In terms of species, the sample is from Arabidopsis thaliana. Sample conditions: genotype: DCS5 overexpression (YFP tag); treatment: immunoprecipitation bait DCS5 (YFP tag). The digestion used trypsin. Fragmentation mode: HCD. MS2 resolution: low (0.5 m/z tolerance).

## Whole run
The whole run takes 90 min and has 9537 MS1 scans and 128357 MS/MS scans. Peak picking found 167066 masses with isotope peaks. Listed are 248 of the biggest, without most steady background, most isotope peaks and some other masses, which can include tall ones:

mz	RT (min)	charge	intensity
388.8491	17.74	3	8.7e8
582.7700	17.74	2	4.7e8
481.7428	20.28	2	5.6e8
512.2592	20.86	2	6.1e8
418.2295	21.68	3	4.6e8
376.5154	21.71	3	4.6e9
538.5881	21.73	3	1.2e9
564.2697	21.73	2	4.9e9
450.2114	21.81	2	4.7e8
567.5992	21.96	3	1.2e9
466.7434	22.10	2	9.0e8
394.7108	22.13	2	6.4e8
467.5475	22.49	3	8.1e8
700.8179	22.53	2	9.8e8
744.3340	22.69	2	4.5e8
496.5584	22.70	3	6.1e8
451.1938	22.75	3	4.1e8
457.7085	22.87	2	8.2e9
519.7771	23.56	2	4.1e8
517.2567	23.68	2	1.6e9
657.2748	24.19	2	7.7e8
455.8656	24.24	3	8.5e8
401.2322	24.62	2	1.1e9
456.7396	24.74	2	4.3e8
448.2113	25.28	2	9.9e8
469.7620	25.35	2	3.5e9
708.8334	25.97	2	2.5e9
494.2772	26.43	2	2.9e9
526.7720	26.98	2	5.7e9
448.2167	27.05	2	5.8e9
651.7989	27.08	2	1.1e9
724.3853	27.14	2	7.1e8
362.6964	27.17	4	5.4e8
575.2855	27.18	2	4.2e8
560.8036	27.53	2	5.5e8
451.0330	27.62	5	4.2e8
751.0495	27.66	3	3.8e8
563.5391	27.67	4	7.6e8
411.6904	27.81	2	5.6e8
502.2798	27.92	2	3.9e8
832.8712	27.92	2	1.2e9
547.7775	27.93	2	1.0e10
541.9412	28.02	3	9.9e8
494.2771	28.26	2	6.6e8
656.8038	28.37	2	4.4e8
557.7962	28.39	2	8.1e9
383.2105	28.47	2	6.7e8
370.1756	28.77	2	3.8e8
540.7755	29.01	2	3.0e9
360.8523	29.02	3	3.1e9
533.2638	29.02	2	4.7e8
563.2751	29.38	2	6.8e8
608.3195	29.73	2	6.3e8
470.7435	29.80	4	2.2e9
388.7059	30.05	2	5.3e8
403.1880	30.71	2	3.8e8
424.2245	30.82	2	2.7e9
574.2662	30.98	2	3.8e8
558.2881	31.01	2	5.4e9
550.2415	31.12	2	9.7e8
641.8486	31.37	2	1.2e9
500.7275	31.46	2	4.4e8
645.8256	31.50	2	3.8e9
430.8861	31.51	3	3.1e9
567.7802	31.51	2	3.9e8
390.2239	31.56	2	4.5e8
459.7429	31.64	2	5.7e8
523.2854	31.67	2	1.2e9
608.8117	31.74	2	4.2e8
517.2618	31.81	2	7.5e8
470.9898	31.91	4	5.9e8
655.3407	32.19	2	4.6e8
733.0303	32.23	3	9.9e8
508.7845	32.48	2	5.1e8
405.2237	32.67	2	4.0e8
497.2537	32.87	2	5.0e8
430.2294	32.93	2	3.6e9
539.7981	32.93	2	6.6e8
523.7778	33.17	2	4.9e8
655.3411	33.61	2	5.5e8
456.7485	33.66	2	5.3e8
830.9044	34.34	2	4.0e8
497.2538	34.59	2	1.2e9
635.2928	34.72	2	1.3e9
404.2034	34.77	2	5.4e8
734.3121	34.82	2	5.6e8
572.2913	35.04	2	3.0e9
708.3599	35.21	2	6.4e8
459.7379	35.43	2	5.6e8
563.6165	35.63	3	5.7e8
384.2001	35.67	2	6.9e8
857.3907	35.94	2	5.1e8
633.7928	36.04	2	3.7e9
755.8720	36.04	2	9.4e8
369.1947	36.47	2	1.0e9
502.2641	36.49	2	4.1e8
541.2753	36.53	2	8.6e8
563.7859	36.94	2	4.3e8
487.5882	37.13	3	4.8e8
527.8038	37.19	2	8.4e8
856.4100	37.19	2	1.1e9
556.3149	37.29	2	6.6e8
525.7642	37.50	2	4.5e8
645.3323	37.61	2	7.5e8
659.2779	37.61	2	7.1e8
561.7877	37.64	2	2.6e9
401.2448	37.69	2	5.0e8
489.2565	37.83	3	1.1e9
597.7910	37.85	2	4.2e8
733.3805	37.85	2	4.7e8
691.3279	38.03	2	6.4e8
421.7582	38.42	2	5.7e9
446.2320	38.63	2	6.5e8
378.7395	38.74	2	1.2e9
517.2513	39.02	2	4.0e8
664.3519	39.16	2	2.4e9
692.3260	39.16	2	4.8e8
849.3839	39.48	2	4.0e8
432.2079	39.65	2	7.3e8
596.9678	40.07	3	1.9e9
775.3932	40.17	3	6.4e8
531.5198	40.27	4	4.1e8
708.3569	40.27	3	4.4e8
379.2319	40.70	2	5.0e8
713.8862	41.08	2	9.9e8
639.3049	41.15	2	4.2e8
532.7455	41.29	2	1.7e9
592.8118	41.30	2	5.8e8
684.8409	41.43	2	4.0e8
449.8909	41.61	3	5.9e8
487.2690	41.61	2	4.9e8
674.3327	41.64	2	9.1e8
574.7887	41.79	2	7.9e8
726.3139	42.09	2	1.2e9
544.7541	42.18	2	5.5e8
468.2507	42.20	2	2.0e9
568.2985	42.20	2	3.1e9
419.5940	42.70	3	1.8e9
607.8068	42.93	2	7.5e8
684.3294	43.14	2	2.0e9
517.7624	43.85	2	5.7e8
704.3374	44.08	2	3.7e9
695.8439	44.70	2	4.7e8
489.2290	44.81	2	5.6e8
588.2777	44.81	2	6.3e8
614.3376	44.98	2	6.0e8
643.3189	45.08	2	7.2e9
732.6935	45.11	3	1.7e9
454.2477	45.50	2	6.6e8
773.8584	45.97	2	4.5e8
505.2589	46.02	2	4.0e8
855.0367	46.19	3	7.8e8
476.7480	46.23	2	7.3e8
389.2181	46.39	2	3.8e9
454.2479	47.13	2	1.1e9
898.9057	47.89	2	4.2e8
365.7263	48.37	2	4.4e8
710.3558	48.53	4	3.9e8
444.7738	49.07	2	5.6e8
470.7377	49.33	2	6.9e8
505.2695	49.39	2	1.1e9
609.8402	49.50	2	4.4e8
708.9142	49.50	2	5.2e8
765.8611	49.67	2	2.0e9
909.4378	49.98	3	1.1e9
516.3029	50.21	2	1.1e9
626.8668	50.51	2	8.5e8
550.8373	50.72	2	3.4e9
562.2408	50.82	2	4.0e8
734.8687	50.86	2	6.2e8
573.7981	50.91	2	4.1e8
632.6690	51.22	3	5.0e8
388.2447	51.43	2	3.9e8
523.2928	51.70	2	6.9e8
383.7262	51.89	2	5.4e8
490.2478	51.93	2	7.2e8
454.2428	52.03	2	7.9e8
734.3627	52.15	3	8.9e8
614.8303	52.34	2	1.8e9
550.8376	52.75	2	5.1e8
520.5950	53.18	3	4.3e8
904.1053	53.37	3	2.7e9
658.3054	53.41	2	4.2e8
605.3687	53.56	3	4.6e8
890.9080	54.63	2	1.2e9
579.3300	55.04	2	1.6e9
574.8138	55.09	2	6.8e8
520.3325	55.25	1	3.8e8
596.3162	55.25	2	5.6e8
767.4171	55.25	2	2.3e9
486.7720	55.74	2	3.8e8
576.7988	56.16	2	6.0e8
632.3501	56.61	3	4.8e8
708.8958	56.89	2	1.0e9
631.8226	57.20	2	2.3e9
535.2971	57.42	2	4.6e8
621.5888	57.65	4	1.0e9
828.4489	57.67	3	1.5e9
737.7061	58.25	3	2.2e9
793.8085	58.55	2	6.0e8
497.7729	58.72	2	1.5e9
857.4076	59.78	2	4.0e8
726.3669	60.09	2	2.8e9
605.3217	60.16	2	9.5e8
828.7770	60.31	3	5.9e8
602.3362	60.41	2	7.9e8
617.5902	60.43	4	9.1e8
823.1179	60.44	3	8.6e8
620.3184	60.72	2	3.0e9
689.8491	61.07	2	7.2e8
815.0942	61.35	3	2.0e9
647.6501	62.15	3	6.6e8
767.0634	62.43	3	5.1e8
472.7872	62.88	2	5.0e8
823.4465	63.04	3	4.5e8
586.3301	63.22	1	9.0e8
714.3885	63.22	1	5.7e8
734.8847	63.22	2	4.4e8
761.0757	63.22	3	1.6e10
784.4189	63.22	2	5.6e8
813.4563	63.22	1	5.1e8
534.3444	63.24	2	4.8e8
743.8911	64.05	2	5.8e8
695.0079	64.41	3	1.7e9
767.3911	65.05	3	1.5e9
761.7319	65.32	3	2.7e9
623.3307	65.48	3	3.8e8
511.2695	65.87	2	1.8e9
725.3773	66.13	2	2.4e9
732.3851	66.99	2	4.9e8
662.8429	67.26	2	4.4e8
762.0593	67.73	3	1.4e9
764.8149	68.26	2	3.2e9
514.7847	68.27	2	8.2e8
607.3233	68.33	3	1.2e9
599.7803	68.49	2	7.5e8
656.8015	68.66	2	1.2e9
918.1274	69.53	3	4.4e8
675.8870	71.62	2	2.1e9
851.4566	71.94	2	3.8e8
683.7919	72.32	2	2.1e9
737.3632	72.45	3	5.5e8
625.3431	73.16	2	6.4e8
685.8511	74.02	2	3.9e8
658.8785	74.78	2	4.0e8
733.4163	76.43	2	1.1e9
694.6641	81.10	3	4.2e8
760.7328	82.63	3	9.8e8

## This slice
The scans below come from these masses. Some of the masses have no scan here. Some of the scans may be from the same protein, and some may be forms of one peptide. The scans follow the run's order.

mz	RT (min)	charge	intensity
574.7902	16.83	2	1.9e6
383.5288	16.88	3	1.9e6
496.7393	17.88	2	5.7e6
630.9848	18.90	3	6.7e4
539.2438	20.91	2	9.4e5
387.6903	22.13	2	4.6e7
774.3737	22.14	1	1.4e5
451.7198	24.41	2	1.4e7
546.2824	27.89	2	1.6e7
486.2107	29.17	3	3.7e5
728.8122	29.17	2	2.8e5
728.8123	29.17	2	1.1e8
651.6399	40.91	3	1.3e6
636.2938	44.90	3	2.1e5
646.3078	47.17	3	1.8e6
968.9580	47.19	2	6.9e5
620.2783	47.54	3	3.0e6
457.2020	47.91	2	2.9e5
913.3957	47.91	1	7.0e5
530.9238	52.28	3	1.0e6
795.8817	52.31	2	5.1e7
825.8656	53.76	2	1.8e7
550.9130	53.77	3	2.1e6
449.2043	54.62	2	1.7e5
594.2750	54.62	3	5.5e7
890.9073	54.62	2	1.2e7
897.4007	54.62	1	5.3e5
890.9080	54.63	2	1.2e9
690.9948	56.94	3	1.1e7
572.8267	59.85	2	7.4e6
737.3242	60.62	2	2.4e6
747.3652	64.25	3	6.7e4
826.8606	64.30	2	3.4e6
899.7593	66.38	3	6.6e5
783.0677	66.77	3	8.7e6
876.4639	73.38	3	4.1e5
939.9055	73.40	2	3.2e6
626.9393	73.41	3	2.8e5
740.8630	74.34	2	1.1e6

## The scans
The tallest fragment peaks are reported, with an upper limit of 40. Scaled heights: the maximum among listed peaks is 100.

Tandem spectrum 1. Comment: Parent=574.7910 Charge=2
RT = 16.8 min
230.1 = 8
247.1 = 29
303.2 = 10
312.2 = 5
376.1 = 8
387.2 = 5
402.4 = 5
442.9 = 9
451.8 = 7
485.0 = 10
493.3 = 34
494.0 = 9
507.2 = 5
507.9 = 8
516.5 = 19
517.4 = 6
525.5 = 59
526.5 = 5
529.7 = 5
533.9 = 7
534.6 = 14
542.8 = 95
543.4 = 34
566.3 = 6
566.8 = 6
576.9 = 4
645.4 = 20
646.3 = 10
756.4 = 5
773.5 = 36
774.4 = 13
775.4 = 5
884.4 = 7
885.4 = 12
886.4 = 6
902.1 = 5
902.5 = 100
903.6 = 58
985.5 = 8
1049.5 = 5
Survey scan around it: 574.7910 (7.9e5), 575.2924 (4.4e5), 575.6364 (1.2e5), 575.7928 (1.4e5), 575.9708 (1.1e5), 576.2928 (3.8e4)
Possible peptides: {"VM[+15.9949]EQENVKR": 0.99}
Annotated peaks: {"b2-NH3": 230.1, "b2": 247.1, "y2": 303.2, "b3": 376.1, "y6++": 387.2, "y3": 402.4, "y7-H2O++": 442.9, "y7++": 451.8, "y4": 516.5, "y4 isotope": 517.4, "y8++": 525.5, "y5": 645.4, "y5 isotope": 646.3, "y6-NH3": 756.4, "y6": 773.5, "y6 isotope": 774.4, "y7-H2O": 884.4, "y7-NH3": 885.4, "y7-NH3 isotope": 886.4, "y7": 902.5, "y7 isotope": 903.6, "y8": 1049.5}

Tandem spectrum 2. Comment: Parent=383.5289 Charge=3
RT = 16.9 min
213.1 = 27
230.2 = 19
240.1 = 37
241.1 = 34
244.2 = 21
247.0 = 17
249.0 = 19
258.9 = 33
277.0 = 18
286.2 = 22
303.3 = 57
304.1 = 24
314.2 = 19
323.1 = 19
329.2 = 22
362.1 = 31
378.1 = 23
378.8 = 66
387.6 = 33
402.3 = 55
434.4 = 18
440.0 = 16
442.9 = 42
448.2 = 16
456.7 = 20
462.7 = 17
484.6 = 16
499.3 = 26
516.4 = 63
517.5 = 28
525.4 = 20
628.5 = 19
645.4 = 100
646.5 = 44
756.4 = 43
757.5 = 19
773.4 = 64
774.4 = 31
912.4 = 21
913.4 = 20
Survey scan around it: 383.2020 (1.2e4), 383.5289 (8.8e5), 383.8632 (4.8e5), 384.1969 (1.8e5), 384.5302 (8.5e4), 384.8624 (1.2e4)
Same neutral mass as scan 1, at another charge and at about the same time. The peaks in common include scan 1's b2, y2, y3, y4, y5, y6, y6++ and y8++.
Possible peptides: {"VM[+15.9949]EQENVKR": 0.99}
Annotated peaks: {"b2": 247.0, "y4++": 258.9, "y2-NH3": 286.2, "y2": 303.3, "y5++": 323.1, "y6++": 387.6, "y3": 402.3, "y4-NH3": 499.3, "y4": 516.4, "y4 isotope": 517.5, "y8++": 525.4, "y5": 645.4, "y5 isotope": 646.5, "y6": 773.4, "y6 isotope": 774.4}

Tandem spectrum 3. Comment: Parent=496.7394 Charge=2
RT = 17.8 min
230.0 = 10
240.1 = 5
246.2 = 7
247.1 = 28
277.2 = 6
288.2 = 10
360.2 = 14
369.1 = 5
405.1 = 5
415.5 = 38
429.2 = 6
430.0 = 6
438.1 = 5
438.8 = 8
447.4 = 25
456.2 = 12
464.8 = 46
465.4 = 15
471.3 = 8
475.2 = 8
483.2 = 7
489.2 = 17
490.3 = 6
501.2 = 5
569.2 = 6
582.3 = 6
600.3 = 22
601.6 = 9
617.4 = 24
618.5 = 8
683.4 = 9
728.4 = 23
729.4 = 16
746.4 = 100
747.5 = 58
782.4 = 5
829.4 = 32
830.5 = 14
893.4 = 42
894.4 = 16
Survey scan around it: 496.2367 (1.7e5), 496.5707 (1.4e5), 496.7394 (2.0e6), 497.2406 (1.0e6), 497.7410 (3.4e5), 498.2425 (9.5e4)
Compared with scan 2, this peptide measures about 156.10 Da lighter. Recurring here: that scan's b2. Moved by the same mass, divided by the ion's charge: that scan's y3 to 246.2 (y2 here), y4 to 360.2 (y3 here), y5 to 489.2 (y4 here), y6 to 617.4 (y5 here), y8++ to 447.4 (y7++ here).
Possible peptides: {"VM[+15.9949]EQENVK": 0.99}
Annotated peaks: {"y2": 246.2, "b2": 247.1, "y3": 360.2, "y7++": 447.4, "y4-H2O": 471.3, "y4": 489.2, "y4 isotope": 490.3, "y5-NH3": 600.3, "y5": 617.4, "y5 isotope": 618.5, "y6-H2O": 728.4, "y6": 746.4, "y6 isotope": 747.5, "y7": 893.4, "y7 isotope": 894.4}

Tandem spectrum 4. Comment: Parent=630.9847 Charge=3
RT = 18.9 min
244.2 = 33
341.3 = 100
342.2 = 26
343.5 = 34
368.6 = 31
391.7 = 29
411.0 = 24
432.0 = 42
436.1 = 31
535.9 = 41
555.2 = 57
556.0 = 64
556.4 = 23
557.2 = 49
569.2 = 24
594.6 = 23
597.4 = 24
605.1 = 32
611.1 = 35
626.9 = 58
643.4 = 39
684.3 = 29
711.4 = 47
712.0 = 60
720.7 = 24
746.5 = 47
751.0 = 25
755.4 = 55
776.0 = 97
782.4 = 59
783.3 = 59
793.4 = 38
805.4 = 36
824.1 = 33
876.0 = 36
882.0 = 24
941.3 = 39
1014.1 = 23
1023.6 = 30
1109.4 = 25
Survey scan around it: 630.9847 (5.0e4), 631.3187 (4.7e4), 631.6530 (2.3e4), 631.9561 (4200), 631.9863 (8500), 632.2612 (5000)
Possible peptides: {"GNNDRPKPAGEASQQPPK": 0.99}
Annotated peaks: {"y2": 244.2, "y3": 341.3, "b7++": 391.7, "y11++": 555.2, "b11++": 569.2, "y5": 597.4, "y6": 684.3, "b14++": 712.0, "y7": 755.4, "b15++": 776.0, "b7": 782.4, "y9": 941.3, "y11": 1109.4}

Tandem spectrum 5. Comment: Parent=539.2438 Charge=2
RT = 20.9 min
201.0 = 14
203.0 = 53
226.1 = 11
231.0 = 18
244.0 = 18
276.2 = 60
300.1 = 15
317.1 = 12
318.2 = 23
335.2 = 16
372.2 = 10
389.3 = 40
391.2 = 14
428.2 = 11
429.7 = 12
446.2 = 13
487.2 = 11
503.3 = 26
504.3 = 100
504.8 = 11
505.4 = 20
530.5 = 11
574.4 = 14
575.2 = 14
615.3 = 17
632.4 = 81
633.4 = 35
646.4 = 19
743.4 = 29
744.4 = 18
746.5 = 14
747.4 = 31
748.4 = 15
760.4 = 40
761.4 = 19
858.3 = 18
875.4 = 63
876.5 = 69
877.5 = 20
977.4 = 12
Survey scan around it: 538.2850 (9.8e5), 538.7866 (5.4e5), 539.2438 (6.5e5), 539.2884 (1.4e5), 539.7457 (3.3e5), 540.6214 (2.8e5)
Possible peptides: {"SDDQQDITR": 0.99}
Annotated peaks: {"b2": 203.0, "y2": 276.2, "b3-H2O": 300.1, "b3": 318.2, "y3-NH3": 372.2, "y3": 389.3, "b4-H2O": 428.2, "b4": 446.2, "y4": 504.3, "prec-H2O++": 530.5, "b5": 574.4, "y5-NH3": 615.3, "y5": 632.4, "y5 isotope": 633.4, "y6-NH3": 743.4, "y6-NH3 isotope": 744.4, "y6": 760.4, "y6 isotope": 761.4, "y7": 875.4}

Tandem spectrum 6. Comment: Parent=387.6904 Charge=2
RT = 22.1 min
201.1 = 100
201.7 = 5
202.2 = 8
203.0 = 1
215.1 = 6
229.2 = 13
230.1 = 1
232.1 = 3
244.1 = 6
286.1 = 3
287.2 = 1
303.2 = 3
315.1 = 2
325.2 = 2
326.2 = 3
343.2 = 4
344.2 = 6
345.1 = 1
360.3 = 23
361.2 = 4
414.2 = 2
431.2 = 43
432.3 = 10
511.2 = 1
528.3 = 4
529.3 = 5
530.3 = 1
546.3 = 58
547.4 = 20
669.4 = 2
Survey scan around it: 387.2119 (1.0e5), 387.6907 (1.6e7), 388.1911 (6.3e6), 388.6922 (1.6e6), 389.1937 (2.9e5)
Possible peptides: {"DLDAGAGR": 0.99}
Annotated peaks: {"a2": 201.1, "y2-NH3": 215.1, "b2": 229.2, "y2": 232.1, "y3-NH3": 286.1, "y3": 303.2, "b3-H2O": 326.2, "y4-NH3": 343.2, "b3": 344.2, "y4": 360.3, "y4 isotope": 361.2, "y5": 431.2, "y5 isotope": 432.3, "y6-H2O": 528.3, "y6-NH3": 529.3, "y6-NH3 isotope": 530.3, "y6": 546.3, "y6 isotope": 547.4}

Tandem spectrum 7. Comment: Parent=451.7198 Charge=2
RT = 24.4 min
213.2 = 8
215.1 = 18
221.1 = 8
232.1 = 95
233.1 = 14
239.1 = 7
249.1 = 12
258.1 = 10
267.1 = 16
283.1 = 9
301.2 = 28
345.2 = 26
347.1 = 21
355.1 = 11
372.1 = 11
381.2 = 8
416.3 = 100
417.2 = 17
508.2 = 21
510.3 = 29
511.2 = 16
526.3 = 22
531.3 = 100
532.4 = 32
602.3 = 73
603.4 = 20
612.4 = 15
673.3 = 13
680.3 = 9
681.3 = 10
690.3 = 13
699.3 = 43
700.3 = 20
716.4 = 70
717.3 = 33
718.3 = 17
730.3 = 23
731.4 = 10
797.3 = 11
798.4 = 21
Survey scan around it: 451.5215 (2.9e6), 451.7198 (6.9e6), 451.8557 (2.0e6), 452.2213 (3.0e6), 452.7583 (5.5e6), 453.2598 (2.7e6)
Possible peptides: {"DANADAIGR": 0.99}
Annotated peaks: {"y2-NH3": 215.1, "y2": 232.1, "b3-H2O": 283.1, "b3": 301.2, "y3": 345.2, "b4-NH3": 355.1, "b4": 372.1, "y4": 416.3, "y4 isotope": 417.2, "y5": 531.3, "y5 isotope": 532.4, "y6": 602.3, "y6 isotope": 603.4, "y7-NH3": 699.3, "y7-NH3 isotope": 700.3, "y7": 716.4, "y7 isotope": 717.3}

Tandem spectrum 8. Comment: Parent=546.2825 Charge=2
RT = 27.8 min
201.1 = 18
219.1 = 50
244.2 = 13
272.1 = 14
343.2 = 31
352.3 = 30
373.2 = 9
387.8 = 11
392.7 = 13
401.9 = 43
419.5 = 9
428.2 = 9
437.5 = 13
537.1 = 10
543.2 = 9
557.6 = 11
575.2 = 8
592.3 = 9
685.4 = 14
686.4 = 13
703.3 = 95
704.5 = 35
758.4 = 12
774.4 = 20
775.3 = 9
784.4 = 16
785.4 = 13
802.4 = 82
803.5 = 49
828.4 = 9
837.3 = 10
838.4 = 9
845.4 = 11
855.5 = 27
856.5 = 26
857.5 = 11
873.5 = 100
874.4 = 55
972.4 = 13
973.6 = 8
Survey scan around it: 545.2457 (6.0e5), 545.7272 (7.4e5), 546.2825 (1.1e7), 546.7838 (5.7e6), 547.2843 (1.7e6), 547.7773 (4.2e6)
Possible peptides: {"DKETTQVAVT": 0.99}
Annotated peaks: {"y2-H2O": 201.1, "y2": 219.1, "b2": 244.2, "b6++": 352.3, "b3": 373.2, "b7++": 401.9, "prec-H2O++": 537.1, "b5": 575.2, "b6-H2O": 685.4, "b6": 703.3, "a7": 774.4, "b7-H2O": 784.4, "b7": 802.4, "b7 isotope": 803.5, "a8": 845.4, "b8": 873.5, "b8 isotope": 874.4, "b9": 972.4, "b9 isotope": 973.6}

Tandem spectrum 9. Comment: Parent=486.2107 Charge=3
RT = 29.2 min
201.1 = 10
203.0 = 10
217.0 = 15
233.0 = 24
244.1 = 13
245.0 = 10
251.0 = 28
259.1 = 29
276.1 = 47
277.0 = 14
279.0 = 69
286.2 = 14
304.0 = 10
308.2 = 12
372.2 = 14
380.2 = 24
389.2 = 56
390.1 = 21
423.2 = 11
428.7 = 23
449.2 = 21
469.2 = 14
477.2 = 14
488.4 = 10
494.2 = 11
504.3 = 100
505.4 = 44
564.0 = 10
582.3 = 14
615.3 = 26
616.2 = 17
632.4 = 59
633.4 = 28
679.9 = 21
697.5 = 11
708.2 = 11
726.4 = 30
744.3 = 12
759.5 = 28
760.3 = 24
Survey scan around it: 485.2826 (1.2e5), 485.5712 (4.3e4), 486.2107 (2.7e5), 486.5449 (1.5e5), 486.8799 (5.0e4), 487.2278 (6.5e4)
Compared with scan 5, this peptide measures about 379.14 Da heavier. Shared peaks include that scan's y2, y3, y4 and y5.
Possible peptides: {"YDTSDDQQDITR": 0.99}
Annotated peaks: {"a2": 251.0, "y2": 276.1, "b2": 279.0, "b3": 380.2, "y3": 389.2, "y3 isotope": 390.1, "b4-H2O": 449.2, "b8++": 477.2, "y4": 504.3, "y4 isotope": 505.4, "b5 or b10-H2O++": 582.3, "y5-NH3": 615.3, "y5": 632.4, "y5 isotope": 633.4}

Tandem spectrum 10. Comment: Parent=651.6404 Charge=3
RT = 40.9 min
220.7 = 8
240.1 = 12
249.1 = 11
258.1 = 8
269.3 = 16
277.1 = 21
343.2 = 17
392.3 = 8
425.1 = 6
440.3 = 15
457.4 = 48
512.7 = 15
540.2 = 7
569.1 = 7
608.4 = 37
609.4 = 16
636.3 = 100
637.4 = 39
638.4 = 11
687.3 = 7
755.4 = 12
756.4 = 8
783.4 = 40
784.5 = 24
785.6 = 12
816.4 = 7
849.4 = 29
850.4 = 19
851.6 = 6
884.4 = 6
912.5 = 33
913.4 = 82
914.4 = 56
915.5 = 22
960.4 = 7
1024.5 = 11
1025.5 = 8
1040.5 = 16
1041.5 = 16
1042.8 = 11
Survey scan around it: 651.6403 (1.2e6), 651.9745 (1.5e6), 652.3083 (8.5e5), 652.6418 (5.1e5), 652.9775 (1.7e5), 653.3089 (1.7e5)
Possible peptides: {"REGPPVFEQPEM[+15.9949]TYEK": 0.99}
Annotated peaks: {"b5++": 269.3, "b3": 343.2, "b7++": 392.3, "b4": 440.3, "y4": 540.2, "a6": 608.4, "b6": 636.3, "b6 isotope": 637.4, "y5": 687.3, "a7": 755.4, "b7": 783.4, "b7 isotope": 784.5, "y6": 816.4, "a8": 884.4, "b8": 912.5, "y7": 913.4, "y7 isotope": 914.4, "y8-NH3": 1024.5, "y8-NH3 isotope": 1025.5, "b9": 1040.5}

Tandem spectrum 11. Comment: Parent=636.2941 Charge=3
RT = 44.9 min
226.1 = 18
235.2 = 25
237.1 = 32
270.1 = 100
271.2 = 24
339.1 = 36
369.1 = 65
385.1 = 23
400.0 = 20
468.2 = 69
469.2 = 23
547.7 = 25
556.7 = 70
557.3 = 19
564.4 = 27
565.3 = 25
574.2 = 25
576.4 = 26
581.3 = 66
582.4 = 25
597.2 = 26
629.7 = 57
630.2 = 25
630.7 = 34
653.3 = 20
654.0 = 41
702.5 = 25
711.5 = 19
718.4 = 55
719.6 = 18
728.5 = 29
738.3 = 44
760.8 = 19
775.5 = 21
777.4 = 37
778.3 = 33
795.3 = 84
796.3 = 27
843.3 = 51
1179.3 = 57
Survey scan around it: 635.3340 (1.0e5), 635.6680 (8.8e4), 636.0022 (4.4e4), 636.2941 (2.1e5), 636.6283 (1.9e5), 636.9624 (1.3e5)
Possible peptides: {"NSHPQSSGPGDDFLVVHN": 0.99}
Annotated peaks: {"y2": 270.1, "b3": 339.1, "y3": 369.1, "y4": 468.2, "y4 isotope": 469.2, "y10-H2O++": 547.7, "y10++": 556.7, "b5 or y5-NH3": 564.4, "y11-H2O++": 576.4, "y5": 581.3, "y5 isotope": 582.4, "b14-H2O++ or y6-NH3": 711.5, "y6": 728.5, "b7": 738.3, "b15-H2O++": 760.8, "b8-H2O": 777.4, "b8": 795.3, "b8 isotope": 796.3, "y7": 843.3, "b12": 1179.3}

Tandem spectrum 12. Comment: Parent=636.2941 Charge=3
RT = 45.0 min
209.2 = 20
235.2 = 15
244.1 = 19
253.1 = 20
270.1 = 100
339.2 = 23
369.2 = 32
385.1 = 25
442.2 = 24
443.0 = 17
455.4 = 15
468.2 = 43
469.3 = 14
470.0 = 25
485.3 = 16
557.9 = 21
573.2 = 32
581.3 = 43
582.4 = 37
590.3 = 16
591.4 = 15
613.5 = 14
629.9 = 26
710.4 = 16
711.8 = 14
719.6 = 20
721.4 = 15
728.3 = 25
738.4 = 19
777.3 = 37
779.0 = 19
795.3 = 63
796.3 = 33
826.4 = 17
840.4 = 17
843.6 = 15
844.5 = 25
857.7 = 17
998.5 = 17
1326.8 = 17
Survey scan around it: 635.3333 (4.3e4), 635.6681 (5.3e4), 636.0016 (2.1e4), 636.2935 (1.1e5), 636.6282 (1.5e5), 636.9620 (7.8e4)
Same precursor as scan 11 and at about the same time. Shared peaks include that scan's b3, b7, b8, y2, y3, y4, y5 and y6.
Possible peptides: {"NSHPQSSGPGDDFLVVHN": 0.99}
Annotated peaks: {"y2-NH3": 253.1, "y2": 270.1, "b3": 339.2, "y3": 369.2, "y4": 468.2, "y4 isotope": 469.3, "y5": 581.3, "b12++": 590.3, "y6-H2O": 710.4, "b7-NH3": 721.4, "y6": 728.3, "b7": 738.4, "b8-H2O": 777.3, "b8": 795.3, "b8 isotope": 796.3, "y7-NH3": 826.4, "y16-H2O++": 844.5}

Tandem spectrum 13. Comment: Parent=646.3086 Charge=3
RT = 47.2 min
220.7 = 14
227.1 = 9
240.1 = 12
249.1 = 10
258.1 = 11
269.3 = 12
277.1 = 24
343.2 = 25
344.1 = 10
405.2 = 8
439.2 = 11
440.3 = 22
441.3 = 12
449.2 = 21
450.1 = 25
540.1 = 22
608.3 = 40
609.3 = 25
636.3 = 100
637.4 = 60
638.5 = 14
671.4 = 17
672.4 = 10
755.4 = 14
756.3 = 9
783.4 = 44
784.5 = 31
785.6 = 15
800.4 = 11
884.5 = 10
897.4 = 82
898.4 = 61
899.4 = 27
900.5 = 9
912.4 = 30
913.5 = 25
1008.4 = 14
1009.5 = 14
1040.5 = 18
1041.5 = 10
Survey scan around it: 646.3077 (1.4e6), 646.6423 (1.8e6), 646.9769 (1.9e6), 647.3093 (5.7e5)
Against scan 10, this peptide measures about 16.00 Da lighter. Shared peaks include scan 10's b3, b5++, b6, b7, b8 and b9. Moved by the same mass: that scan's y5 to 671.4, y6 to 800.4, y7 to 897.4.
Possible peptides: {"REGPPVFEQPEMTYEK": 0.99}
Annotated peaks: {"a2 or y2-H2O": 258.1, "b5++": 269.3, "b3": 343.2, "y3": 439.2, "y7++": 449.2, "a6": 608.3, "b6": 636.3, "y5": 671.4, "y5 isotope": 672.4, "a7": 755.4, "b7": 783.4, "y6": 800.4, "y7": 897.4, "y7 isotope": 898.4, "b8": 912.4, "y8-NH3": 1008.4, "b9": 1040.5, "b9 isotope": 1041.5}

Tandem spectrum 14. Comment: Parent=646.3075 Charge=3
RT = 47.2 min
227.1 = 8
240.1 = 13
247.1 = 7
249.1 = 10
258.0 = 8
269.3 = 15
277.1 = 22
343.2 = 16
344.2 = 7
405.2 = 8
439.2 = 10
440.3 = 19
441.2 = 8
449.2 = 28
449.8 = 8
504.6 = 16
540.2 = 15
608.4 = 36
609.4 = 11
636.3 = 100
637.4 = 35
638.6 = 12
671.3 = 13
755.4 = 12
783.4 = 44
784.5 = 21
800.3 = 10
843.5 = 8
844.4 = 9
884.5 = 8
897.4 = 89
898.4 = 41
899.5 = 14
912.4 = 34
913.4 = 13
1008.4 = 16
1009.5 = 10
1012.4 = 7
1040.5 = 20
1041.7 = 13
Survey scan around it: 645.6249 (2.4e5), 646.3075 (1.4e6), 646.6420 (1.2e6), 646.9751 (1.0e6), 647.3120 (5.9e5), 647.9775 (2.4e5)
The same precursor as scan 13 and at about the same time. Recurring here: scan 13's b7, b8, b9, y3, y5, y6, y7 and y7++.
Possible peptides: {"REGPPVFEQPEMTYEK": 0.99}
Annotated peaks: {"b5++": 269.3, "b3": 343.2, "y3": 439.2, "b4": 440.3, "y7++": 449.2, "y4": 540.2, "b6": 636.3, "b6 isotope": 637.4, "y5": 671.3, "a7": 755.4, "b7": 783.4, "b7 isotope": 784.5, "y6": 800.3, "a8": 884.5, "y7": 897.4, "y7 isotope": 898.4, "b8": 912.4, "b8 isotope": 913.4, "y8-NH3": 1008.4, "y8-NH3 isotope": 1009.5, "b9": 1040.5}

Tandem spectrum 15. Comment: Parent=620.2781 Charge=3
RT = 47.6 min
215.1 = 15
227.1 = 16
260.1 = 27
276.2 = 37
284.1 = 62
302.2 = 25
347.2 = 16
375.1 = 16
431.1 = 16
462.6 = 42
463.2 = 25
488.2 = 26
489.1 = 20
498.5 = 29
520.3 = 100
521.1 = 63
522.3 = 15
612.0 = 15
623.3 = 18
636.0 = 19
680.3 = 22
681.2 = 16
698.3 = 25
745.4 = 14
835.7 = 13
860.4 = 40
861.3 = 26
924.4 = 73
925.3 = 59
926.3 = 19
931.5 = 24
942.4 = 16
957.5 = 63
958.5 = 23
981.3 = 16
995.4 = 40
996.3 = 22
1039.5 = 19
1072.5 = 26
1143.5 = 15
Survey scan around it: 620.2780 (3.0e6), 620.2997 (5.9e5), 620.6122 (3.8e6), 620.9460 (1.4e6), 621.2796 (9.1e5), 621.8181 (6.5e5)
Possible peptides: {"GMVDSVFQAPM[+15.9949]GTGTHHA": 0.90}
Annotated peaks: {"y2": 227.1, "a3": 260.1, "a4 or y11+++": 375.1, "y9++": 462.6, "y10++": 498.5, "y6": 623.3, "y12++": 636.0, "y7": 680.3, "b14++": 698.3, "y16++": 835.7, "y9": 924.4, "y10": 995.4, "y10 isotope": 996.3}

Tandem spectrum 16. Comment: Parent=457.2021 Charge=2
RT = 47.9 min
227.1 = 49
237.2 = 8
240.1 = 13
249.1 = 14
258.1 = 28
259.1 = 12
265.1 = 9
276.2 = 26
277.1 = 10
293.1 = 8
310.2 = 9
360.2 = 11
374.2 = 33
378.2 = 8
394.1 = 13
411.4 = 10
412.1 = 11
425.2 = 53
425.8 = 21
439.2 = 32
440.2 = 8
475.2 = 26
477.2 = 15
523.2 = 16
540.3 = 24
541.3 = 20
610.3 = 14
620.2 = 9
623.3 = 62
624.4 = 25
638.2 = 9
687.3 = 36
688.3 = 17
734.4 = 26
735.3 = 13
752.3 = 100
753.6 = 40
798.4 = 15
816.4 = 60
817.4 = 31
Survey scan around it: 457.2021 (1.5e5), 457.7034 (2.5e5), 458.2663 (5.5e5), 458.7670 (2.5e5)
Against scan 10, the neutral mass is about 1039.51 Da lighter. Shared peaks include scan 10's y4, y5 and y6.
Possible peptides: {"PEM[+15.9949]TYEK": 0.99}
Annotated peaks: {"b2": 227.1, "y2-H2O": 258.1, "y2": 276.2, "b3": 374.2, "y3": 439.2, "y3 isotope": 440.2, "b4": 475.2, "y4-NH3": 523.2, "y4": 540.3, "a5": 610.3, "b5-H2O": 620.2, "b5": 638.2, "y5": 687.3, "y5 isotope": 688.3, "y6-H2O": 798.4, "y6": 816.4, "y6 isotope": 817.4}

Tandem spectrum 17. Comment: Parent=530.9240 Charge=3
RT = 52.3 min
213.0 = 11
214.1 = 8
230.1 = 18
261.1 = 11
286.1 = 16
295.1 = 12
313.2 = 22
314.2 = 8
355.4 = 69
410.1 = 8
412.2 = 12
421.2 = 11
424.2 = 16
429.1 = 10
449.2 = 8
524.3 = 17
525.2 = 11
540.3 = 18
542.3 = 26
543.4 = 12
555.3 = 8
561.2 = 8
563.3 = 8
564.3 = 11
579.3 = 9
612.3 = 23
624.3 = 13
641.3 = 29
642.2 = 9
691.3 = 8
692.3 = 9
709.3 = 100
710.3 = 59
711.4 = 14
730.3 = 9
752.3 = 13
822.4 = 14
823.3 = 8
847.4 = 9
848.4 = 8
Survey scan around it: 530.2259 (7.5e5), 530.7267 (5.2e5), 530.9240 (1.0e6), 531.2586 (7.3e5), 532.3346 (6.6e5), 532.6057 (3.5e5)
Possible peptides: {"DNPTNVQLPGMYNK": 0.99}
Annotated peaks: {"b2-NH3": 213.0, "b2": 230.1, "y2": 261.1, "y6++": 355.4, "b4-H2O": 410.1, "y3": 424.2, "b5": 542.3, "b5 isotope": 543.4, "y4": 555.3, "y5": 612.3, "b6": 641.3, "b6 isotope": 642.2, "y6-H2O": 691.3, "y6-NH3": 692.3, "y6": 709.3, "y6 isotope": 710.3, "y7": 822.4, "y7 isotope": 823.3}

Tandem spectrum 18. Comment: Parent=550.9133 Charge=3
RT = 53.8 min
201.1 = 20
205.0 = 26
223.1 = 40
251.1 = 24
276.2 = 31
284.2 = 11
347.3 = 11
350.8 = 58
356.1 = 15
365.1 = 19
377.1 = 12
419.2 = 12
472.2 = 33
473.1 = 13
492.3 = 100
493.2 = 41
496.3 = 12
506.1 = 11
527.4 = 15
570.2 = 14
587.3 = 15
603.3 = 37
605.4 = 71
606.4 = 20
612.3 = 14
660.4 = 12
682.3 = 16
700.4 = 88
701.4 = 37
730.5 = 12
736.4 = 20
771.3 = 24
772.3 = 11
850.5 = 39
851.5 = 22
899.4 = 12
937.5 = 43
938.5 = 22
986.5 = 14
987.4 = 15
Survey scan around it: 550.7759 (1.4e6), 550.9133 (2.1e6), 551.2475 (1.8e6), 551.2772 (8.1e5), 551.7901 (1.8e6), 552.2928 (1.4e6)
Possible peptides: {"GM[+15.9949]VDSVFQAPMGTGTH": 0.99}
Annotated peaks: {"b2": 205.0, "a3": 276.2, "y7++": 350.8, "b4": 419.2, "y5": 472.2, "y5 isotope": 473.1, "b5": 506.1, "b6-H2O": 587.3, "y6": 603.3, "b6": 605.4, "b6 isotope": 606.4, "b13-H2O++": 660.4, "y7-H2O": 682.3, "y7": 700.4, "y7 isotope": 701.4, "y8": 771.3, "y8 isotope": 772.3, "y9": 899.4}

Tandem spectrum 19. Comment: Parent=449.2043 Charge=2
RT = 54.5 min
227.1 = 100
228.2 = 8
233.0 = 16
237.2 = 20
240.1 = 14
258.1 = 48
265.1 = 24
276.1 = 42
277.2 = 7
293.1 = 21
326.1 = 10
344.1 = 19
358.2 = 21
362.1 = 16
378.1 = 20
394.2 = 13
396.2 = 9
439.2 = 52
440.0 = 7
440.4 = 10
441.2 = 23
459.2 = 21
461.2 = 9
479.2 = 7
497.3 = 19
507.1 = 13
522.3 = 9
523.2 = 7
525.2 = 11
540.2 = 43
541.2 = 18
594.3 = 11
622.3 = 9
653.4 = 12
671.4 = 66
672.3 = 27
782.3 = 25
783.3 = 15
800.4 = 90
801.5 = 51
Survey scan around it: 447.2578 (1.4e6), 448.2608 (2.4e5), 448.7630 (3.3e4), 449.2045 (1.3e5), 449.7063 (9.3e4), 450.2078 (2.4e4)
Relative to scan 16, this peptide measures about 16.00 Da lighter. Shared peaks include that scan's b2, y2, y3 and y4. Moved by the same mass: that scan's b3 to 358.2, b4 to 459.2, b5 to 622.3, y5 to 671.4, y6 to 800.4.
Possible peptides: {"PEMTYEK": 0.99}
Annotated peaks: {"b2": 227.1, "y2-H2O": 258.1, "y2": 276.1, "b3": 358.2, "y3": 439.2, "b4-H2O": 441.2, "b4": 459.2, "y4-H2O": 522.3, "y4": 540.2, "y4 isotope": 541.2, "b5": 622.3, "y5": 671.4, "y5 isotope": 672.3, "y6-H2O": 782.3, "y6-H2O isotope": 783.3, "y6": 800.4, "y6 isotope": 801.5}

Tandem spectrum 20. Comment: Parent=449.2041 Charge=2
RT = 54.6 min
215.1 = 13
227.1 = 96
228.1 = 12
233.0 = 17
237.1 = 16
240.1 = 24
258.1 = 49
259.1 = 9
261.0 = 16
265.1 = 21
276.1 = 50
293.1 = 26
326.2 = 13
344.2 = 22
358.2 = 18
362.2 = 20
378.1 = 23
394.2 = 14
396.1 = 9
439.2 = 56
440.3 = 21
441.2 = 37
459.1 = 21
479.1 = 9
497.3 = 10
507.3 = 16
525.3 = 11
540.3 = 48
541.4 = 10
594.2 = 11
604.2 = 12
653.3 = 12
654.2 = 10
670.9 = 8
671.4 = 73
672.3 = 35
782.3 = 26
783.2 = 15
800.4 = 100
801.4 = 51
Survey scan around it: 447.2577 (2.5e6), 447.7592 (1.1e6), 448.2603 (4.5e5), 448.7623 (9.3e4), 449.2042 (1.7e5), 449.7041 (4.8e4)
Same precursor as scan 19 and at about the same time. Recurring here: scan 19's b2, b3, b4, y2, y3, y4, y5 and y6.
Possible peptides: {"PEMTYEK": 0.99}
Annotated peaks: {"b2": 227.1, "y2": 276.1, "b3": 358.2, "y3": 439.2, "b4": 459.1, "y4": 540.3, "y4 isotope": 541.4, "b5-H2O": 604.2, "y5-H2O": 653.3, "y5": 671.4, "y5 isotope": 672.3, "y6-H2O": 782.3, "y6-H2O isotope": 783.2, "y6": 800.4, "y6 isotope": 801.4}

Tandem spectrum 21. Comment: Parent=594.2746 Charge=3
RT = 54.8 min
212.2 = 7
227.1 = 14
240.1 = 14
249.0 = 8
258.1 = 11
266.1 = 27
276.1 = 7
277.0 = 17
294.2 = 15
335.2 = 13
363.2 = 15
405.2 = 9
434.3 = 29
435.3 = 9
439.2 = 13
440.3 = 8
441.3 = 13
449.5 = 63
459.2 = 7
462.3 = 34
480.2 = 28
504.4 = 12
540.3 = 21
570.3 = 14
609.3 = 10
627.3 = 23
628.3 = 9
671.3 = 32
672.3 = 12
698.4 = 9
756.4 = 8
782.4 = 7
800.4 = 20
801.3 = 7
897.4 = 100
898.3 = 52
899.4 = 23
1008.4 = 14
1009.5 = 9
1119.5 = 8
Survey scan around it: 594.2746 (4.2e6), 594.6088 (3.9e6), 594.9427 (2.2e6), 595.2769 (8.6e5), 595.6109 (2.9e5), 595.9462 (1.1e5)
Compared with scan 14, the neutral mass is about 156.10 Da lighter. Shared peaks include that scan's y3, y4, y5, y6, y7 and y7++. Moved by the same mass: scan 14's b6 to 480.2 (b5 here), b7 to 627.3 (b6 here), b8 to 756.4 (b7 here).
Possible peptides: {"EGPPVFEQPEMTYEK": 0.99}
Annotated peaks: {"y2-H2O": 258.1, "b3-H2O": 266.1, "y2": 276.1, "b4-H2O": 363.2, "y3": 439.2, "y7++": 449.5, "b5-H2O": 462.3, "b5": 480.2, "y8-H2O++": 504.4, "y4": 540.3, "b6-H2O": 609.3, "b6": 627.3, "b6 isotope": 628.3, "y5": 671.3, "y5 isotope": 672.3, "b7": 756.4, "y6-H2O": 782.4, "y6": 800.4, "y6 isotope": 801.3, "y7": 897.4, "y7 isotope": 898.3, "y8-NH3": 1008.4, "y8-NH3 isotope": 1009.5}

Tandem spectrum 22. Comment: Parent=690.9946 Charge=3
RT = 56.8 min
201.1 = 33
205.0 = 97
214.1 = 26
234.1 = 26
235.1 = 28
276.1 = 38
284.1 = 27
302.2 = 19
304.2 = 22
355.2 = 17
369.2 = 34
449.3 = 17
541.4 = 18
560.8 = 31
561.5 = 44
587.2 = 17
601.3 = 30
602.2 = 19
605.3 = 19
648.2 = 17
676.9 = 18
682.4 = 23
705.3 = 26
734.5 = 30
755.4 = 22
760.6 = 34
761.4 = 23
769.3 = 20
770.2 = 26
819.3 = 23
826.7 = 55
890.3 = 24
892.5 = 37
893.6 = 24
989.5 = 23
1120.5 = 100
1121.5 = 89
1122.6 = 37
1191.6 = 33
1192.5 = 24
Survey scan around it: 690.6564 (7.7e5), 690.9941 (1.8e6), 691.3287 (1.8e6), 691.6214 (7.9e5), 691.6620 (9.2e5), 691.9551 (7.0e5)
Compared with scan 18, this peptide measures about 420.24 Da heavier. Recurring here: that scan's b2 and b6. Shifted by that mass, divided by the ion's charge: scan 18's y5 to 892.5 (y9 here), y7 to 1120.5 (y11 here), y7++ to 560.8 (y11++ here), y8 to 1191.6 (y12 here).
Possible peptides: {"GM[+15.9949]VDSVFQAPMGTGTHHAVL": 0.99}
Annotated peaks: {"b2": 205.0, "a3": 276.1, "y3-H2O": 284.1, "y3": 302.2, "b3": 304.2, "y11++": 560.8, "b6-H2O or y12-H2O++": 587.2, "b6": 605.3, "y7": 734.5, "y16++": 826.7, "y9": 892.5, "y9 isotope": 893.6, "y11": 1120.5, "y11 isotope": 1121.5, "y12": 1191.6, "y12 isotope": 1192.5}

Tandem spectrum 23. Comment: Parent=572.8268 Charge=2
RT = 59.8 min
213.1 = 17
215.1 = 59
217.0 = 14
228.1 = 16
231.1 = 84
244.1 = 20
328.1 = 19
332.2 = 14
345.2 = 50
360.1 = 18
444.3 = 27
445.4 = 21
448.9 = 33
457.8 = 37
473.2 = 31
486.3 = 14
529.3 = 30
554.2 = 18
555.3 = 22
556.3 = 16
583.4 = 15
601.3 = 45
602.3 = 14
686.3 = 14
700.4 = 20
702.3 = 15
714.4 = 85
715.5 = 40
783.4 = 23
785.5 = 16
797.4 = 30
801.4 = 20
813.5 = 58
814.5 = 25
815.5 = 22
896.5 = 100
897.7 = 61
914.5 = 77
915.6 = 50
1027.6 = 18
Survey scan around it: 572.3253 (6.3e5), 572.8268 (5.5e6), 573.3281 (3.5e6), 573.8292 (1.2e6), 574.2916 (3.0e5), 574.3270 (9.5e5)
Possible peptides: {"IKDEDIVTLV": 0.99}
Annotated peaks: {"y2-H2O": 213.1, "y2": 231.1, "y3": 332.2, "b8++": 457.8, "b4": 486.3, "b5-H2O": 583.4, "b5": 601.3, "b5 isotope": 602.3, "a6": 686.3, "b6": 714.4, "b6 isotope": 715.5, "a7": 785.5, "b7": 813.5, "b7 isotope": 814.5, "b8-H2O": 896.5, "b8-H2O isotope": 897.7, "b8": 914.5, "b8 isotope": 915.6, "b9": 1027.6}

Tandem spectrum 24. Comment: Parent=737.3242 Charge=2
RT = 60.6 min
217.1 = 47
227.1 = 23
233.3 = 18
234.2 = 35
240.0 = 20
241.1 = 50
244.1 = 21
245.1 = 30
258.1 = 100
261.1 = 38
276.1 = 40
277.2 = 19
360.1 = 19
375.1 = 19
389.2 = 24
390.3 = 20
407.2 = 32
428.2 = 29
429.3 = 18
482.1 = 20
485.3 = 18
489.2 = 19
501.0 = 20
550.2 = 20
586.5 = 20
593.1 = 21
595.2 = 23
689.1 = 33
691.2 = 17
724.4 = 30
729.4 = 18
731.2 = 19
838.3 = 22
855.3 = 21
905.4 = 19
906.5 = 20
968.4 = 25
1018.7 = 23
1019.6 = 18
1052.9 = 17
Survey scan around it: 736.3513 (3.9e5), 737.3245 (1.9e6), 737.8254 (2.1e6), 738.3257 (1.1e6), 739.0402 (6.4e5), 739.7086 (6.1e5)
Possible peptides: {"LM[+15.9949]EYGNMLVMEQ": 0.50, "LMEYGNM[+15.9949]LVMEQ": 0.10}
The fragments leave the site open.
Annotated peaks (first sequence): {"b2-NH3": 244.1, "y2-H2O": 258.1, "b2": 261.1, "y2": 276.1, "y3-H2O": 389.2, "y3": 407.2, "y4-NH3": 489.2, "b6": 724.4, "b7-NH3": 838.3, "b7": 855.3, "b8": 968.4}

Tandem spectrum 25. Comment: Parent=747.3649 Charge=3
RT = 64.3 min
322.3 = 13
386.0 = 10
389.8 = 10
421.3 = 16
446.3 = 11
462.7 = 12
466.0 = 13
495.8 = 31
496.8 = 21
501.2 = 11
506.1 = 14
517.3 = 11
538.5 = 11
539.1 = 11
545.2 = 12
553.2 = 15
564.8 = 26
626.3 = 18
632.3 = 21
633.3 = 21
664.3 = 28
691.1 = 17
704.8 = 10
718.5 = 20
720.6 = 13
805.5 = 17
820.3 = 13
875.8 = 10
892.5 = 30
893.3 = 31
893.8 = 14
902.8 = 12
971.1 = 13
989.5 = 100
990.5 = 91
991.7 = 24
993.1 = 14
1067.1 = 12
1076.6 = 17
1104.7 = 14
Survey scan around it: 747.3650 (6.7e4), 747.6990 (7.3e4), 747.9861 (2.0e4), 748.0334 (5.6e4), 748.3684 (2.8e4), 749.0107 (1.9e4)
Possible peptides: {"GYDSAGIAIDNSSPSSSPLVFR": 0.90}
Annotated peaks: {"y2": 322.3, "y3": 421.3, "b11++ or y10++": 539.1, "b13++": 626.3, "b7": 664.3, "y6 or b15++": 718.5, "y7": 805.5, "y8": 892.5, "y9": 989.5, "y10": 1076.6}

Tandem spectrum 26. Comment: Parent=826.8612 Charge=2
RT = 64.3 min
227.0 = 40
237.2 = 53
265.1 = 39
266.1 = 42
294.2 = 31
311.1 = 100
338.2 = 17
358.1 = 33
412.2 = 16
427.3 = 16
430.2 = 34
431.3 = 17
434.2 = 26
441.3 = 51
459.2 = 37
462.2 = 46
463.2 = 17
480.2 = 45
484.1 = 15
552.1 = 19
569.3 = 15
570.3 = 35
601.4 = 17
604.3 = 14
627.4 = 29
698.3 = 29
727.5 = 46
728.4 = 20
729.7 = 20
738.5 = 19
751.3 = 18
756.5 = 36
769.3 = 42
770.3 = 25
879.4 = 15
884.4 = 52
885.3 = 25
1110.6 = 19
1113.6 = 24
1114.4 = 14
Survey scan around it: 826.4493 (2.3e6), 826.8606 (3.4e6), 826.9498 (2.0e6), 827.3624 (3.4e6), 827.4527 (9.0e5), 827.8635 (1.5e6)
Against scan 21, this peptide measures about 128.09 Da lighter. Shared peaks include that scan's b5, b6 and b7. Shifted by that mass: that scan's y3 to 311.1 (y2 here), y4 to 412.2 (y3 here), y7 to 769.3 (y6 here).
Possible peptides: {"EGPPVFEQPEMTYE": 0.99}
Annotated peaks: {"b3-H2O": 266.1, "y2": 311.1, "y3": 412.2, "b5-H2O": 462.2, "b5-H2O isotope": 463.2, "b5": 480.2, "b6": 627.4, "y6-H2O": 751.3, "b7": 756.5, "y6": 769.3, "y6 isotope": 770.3, "y7-H2O": 879.4, "b8": 884.4, "b8 isotope": 885.3, "b10": 1110.6}

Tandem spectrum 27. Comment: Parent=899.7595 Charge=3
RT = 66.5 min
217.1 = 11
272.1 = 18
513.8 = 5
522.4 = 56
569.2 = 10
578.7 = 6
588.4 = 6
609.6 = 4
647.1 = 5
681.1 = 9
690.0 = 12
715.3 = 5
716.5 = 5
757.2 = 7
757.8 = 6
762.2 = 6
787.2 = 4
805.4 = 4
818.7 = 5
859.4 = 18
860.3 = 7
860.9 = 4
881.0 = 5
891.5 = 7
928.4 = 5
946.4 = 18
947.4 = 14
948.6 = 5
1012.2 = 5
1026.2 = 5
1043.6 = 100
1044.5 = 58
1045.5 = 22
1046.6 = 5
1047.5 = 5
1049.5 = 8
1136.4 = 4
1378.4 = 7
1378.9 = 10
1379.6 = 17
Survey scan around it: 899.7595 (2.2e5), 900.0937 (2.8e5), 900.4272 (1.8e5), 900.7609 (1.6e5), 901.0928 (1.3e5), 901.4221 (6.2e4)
Possible peptides: {"SELDLDHPNIEDYLPSGSSINEPR": 0.90}
Annotated peaks: {"b2": 217.1, "y2": 272.1, "y10++": 522.4, "b12-H2O++": 681.1, "b12++": 690.0, "y6": 715.3, "y8": 859.4, "y8 isotope": 860.3, "y9-H2O": 928.4, "y9": 946.4, "y10": 1043.6, "y10 isotope": 1044.5, "b12": 1378.9}

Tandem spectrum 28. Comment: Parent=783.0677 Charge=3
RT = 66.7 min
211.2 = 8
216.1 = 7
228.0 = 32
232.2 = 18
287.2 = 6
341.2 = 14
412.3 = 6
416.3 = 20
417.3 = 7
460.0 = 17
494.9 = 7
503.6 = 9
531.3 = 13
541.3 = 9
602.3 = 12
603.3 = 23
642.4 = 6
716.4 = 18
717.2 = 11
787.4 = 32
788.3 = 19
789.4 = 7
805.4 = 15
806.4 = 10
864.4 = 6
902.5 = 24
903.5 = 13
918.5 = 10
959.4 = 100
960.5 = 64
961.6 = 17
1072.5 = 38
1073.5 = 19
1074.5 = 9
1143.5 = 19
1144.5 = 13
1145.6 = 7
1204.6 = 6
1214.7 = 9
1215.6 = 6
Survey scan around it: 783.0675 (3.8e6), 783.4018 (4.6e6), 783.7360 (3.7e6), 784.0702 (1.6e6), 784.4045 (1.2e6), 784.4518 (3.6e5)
Against scan 7, this peptide measures about 1444.76 Da heavier. Recurring here: that scan's y2, y4, y5, y6 and y7.
Possible peptides: {"VQLAETYLSQAALGDANADAIGR": 0.99}
Annotated peaks: {"b2-NH3": 211.2, "b2": 228.0, "y2": 232.2, "b3": 341.2, "b4": 412.3, "y4": 416.3, "y4 isotope": 417.3, "y5": 531.3, "b5": 541.3, "y6": 602.3, "b11++": 603.3, "b6": 642.4, "y7": 716.4, "y7 isotope": 717.2, "y8": 787.4, "y8 isotope": 788.3, "b7": 805.4, "b7 isotope": 806.4, "b17-H2O++": 864.4, "y9": 902.5, "y9 isotope": 903.5, "b8": 918.5, "y10": 959.4, "y10 isotope": 960.5, "y11": 1072.5, "y11 isotope": 1073.5, "y12": 1143.5, "y12 isotope": 1144.5, "b11": 1204.6, "y13": 1214.7, "y13 isotope": 1215.6}

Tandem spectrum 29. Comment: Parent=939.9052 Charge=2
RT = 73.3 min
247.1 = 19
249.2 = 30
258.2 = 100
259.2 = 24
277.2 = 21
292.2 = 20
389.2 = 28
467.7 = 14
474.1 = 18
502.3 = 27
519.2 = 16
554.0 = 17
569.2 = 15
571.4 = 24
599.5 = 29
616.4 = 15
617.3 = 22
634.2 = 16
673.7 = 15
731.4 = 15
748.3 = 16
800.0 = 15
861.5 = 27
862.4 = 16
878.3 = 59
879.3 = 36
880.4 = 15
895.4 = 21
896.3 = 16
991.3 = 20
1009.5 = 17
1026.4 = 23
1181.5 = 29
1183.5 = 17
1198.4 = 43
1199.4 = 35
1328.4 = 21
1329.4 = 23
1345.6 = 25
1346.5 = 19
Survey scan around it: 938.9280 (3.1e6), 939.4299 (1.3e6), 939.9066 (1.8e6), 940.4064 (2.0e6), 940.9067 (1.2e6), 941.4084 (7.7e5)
Possible peptides: {"QYNLDNMM[+15.9949]DGFYIAPA": 0.90, "QYNLDNM[+15.9949]MDGFYIAPA": 0.10}
The fragments leave the site open.
Annotated peaks (first sequence): {"y3": 258.2, "b2": 292.2, "b3-NH3": 389.2, "b4-NH3": 502.3, "b4": 519.2, "b5-H2O": 616.4, "b5-NH3": 617.3, "b5": 634.2, "b6-NH3": 731.4, "b6": 748.3, "b7-H2O": 861.5, "b8-NH3": 1009.5, "b8": 1026.4, "b10-NH3": 1181.5, "b10": 1198.4, "b10 isotope": 1199.4, "b11-NH3": 1328.4, "b11": 1345.6, "b11 isotope": 1346.5}

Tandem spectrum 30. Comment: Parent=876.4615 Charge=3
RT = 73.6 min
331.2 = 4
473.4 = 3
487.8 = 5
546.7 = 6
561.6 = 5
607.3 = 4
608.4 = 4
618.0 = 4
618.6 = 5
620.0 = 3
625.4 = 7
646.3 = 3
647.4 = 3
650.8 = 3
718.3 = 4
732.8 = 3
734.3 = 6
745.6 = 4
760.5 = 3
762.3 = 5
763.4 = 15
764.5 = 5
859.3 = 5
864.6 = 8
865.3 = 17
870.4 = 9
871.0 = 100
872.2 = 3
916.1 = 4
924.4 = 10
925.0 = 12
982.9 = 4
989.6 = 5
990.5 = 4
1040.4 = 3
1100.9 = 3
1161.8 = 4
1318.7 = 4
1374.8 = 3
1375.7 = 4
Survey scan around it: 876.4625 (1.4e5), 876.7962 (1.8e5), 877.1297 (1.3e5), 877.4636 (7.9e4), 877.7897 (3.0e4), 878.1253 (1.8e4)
Possible peptides: {"AYTSQIVVMVMLALAIGSDTISSQK at M+1": 0.35, "AYTSQIVVMVMLALAIGSDTISSQ[+0.9840]K": 0.20}
The extra dalton could be deamidation or an isotope peak.
Annotated peaks (first sequence): {"b6-NH3": 647.4, "b7": 763.4, "b7 isotope": 764.5, "y8": 865.3, "prec-H2O+++": 870.4, "b18-H2O++": 916.1, "b18++": 925.0, "b12-H2O": 1318.7}

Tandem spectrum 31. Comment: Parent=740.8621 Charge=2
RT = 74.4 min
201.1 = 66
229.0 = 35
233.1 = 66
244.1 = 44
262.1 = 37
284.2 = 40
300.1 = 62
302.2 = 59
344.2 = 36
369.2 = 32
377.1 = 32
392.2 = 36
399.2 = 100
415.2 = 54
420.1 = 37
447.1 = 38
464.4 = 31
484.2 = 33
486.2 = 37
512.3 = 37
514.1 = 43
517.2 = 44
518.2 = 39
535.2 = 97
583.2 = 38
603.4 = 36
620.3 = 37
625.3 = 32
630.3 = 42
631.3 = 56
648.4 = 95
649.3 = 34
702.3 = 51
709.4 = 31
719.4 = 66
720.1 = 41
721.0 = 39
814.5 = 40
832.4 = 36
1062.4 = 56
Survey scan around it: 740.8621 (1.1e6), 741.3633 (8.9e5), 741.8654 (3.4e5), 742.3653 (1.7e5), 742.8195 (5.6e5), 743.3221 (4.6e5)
Possible peptides: {"ASNFDIALDDVSIT": 0.99}
Annotated peaks: {"y2": 233.1, "b4": 420.1, "b5-H2O": 517.2, "b5": 535.2, "b6-H2O": 630.3, "b6-NH3 or y6-H2O": 631.3, "b6": 648.4, "b7": 719.4, "b8": 832.4, "b10": 1062.4}

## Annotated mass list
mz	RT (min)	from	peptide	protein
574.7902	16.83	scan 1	VM[+15.9949]EQENVKR	RCA
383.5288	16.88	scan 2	VM[+15.9949]EQENVKR	RCA
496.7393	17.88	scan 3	VM[+15.9949]EQENVK	RCA
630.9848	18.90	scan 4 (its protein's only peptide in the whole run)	GNNDRPKPAGEASQQPPK	At2g16250 (rests on one peptide)
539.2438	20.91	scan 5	SDDQQDITR	RCA
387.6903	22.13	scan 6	DLDAGAGR	RCA
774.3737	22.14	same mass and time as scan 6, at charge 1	DLDAGAGR	RCA
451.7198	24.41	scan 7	DANADAIGR	RCA
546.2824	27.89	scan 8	DKETTQVAVT	RPL24
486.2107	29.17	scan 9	YDTSDDQQDITR	RCA
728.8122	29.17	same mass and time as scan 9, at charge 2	YDTSDDQQDITR	RCA
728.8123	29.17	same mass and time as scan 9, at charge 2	YDTSDDQQDITR	RCA
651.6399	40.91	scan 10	REGPPVFEQPEM[+15.9949]TYEK	RCA
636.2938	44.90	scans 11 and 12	NSHPQSSGPGDDFLVVHN	GFAT1
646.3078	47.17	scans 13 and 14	REGPPVFEQPEMTYEK	RCA
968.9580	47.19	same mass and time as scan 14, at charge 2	REGPPVFEQPEMTYEK	RCA
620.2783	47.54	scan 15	GMVDSVFQAPM[+15.9949]GTGTHHA	RCA
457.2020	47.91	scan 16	PEM[+15.9949]TYEK	RCA
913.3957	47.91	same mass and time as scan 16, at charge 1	PEM[+15.9949]TYEK	RCA
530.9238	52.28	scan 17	DNPTNVQLPGMYNK	RCA
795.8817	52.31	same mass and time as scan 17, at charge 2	DNPTNVQLPGMYNK	RCA
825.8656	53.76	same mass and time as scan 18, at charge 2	GM[+15.9949]VDSVFQAPMGTGTH	RCA
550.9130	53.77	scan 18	GM[+15.9949]VDSVFQAPMGTGTH	RCA
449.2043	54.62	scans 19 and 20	PEMTYEK	RCA
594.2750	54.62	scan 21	EGPPVFEQPEMTYEK	RCA
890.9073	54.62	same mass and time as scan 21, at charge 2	EGPPVFEQPEMTYEK	RCA
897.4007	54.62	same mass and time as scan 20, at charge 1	PEMTYEK	RCA
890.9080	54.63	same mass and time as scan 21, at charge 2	EGPPVFEQPEMTYEK	RCA
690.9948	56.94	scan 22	GM[+15.9949]VDSVFQAPMGTGTHHAVL	RCA
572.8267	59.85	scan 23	IKDEDIVTLV	RCA
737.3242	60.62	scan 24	LM[+15.9949]EYGNMLVMEQ (uncertain)	RCA, if the peptide is right
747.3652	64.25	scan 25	GYDSAGIAIDNSSPSSSPLVFR	GFAT1
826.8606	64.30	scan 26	EGPPVFEQPEMTYE	RCA
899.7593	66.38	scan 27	SELDLDHPNIEDYLPSGSSINEPR	GPAT9
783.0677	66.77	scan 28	VQLAETYLSQAALGDANADAIGR	RCA
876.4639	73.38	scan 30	AYTSQIVVMVMLALAIGSDTISSQK at M+1 (only a guess)	GFAT1, if the peptide is right
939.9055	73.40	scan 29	QYNLDNMM[+15.9949]DGFYIAPA (site uncertain)	RCA
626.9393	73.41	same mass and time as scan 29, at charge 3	QYNLDNMM[+15.9949]DGFYIAPA (site uncertain)	RCA
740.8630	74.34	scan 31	ASNFDIALDDVSIT	PHB2

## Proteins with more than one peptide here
- Scans 1, 2, 3, 5, 6, 7, 9, 10, 13, 14, 15, 16, 17, 18, 19, 20, 21, 22, 23, 26, 28 and 29: 17 peptides of Ribulose bisphosphate carboxylase/oxygenase activase, chloroplastic (RCA, P10896). These scans cover residues 76-87, 90-109, 121-136, 229-236, 259-272, 325-334, 377-392 and 401-432 of its 474 residues. Scan 24 may belong here too.
- Scans 11, 12 and 25: 2 peptides of Glutamine--fructose-6-phosphate aminotransferase [isomerizing] 1 (GFAT1, Q9LIP9). These scans cover residues 34-55 and 103-120 of its 677 residues. Scan 30 may belong here too.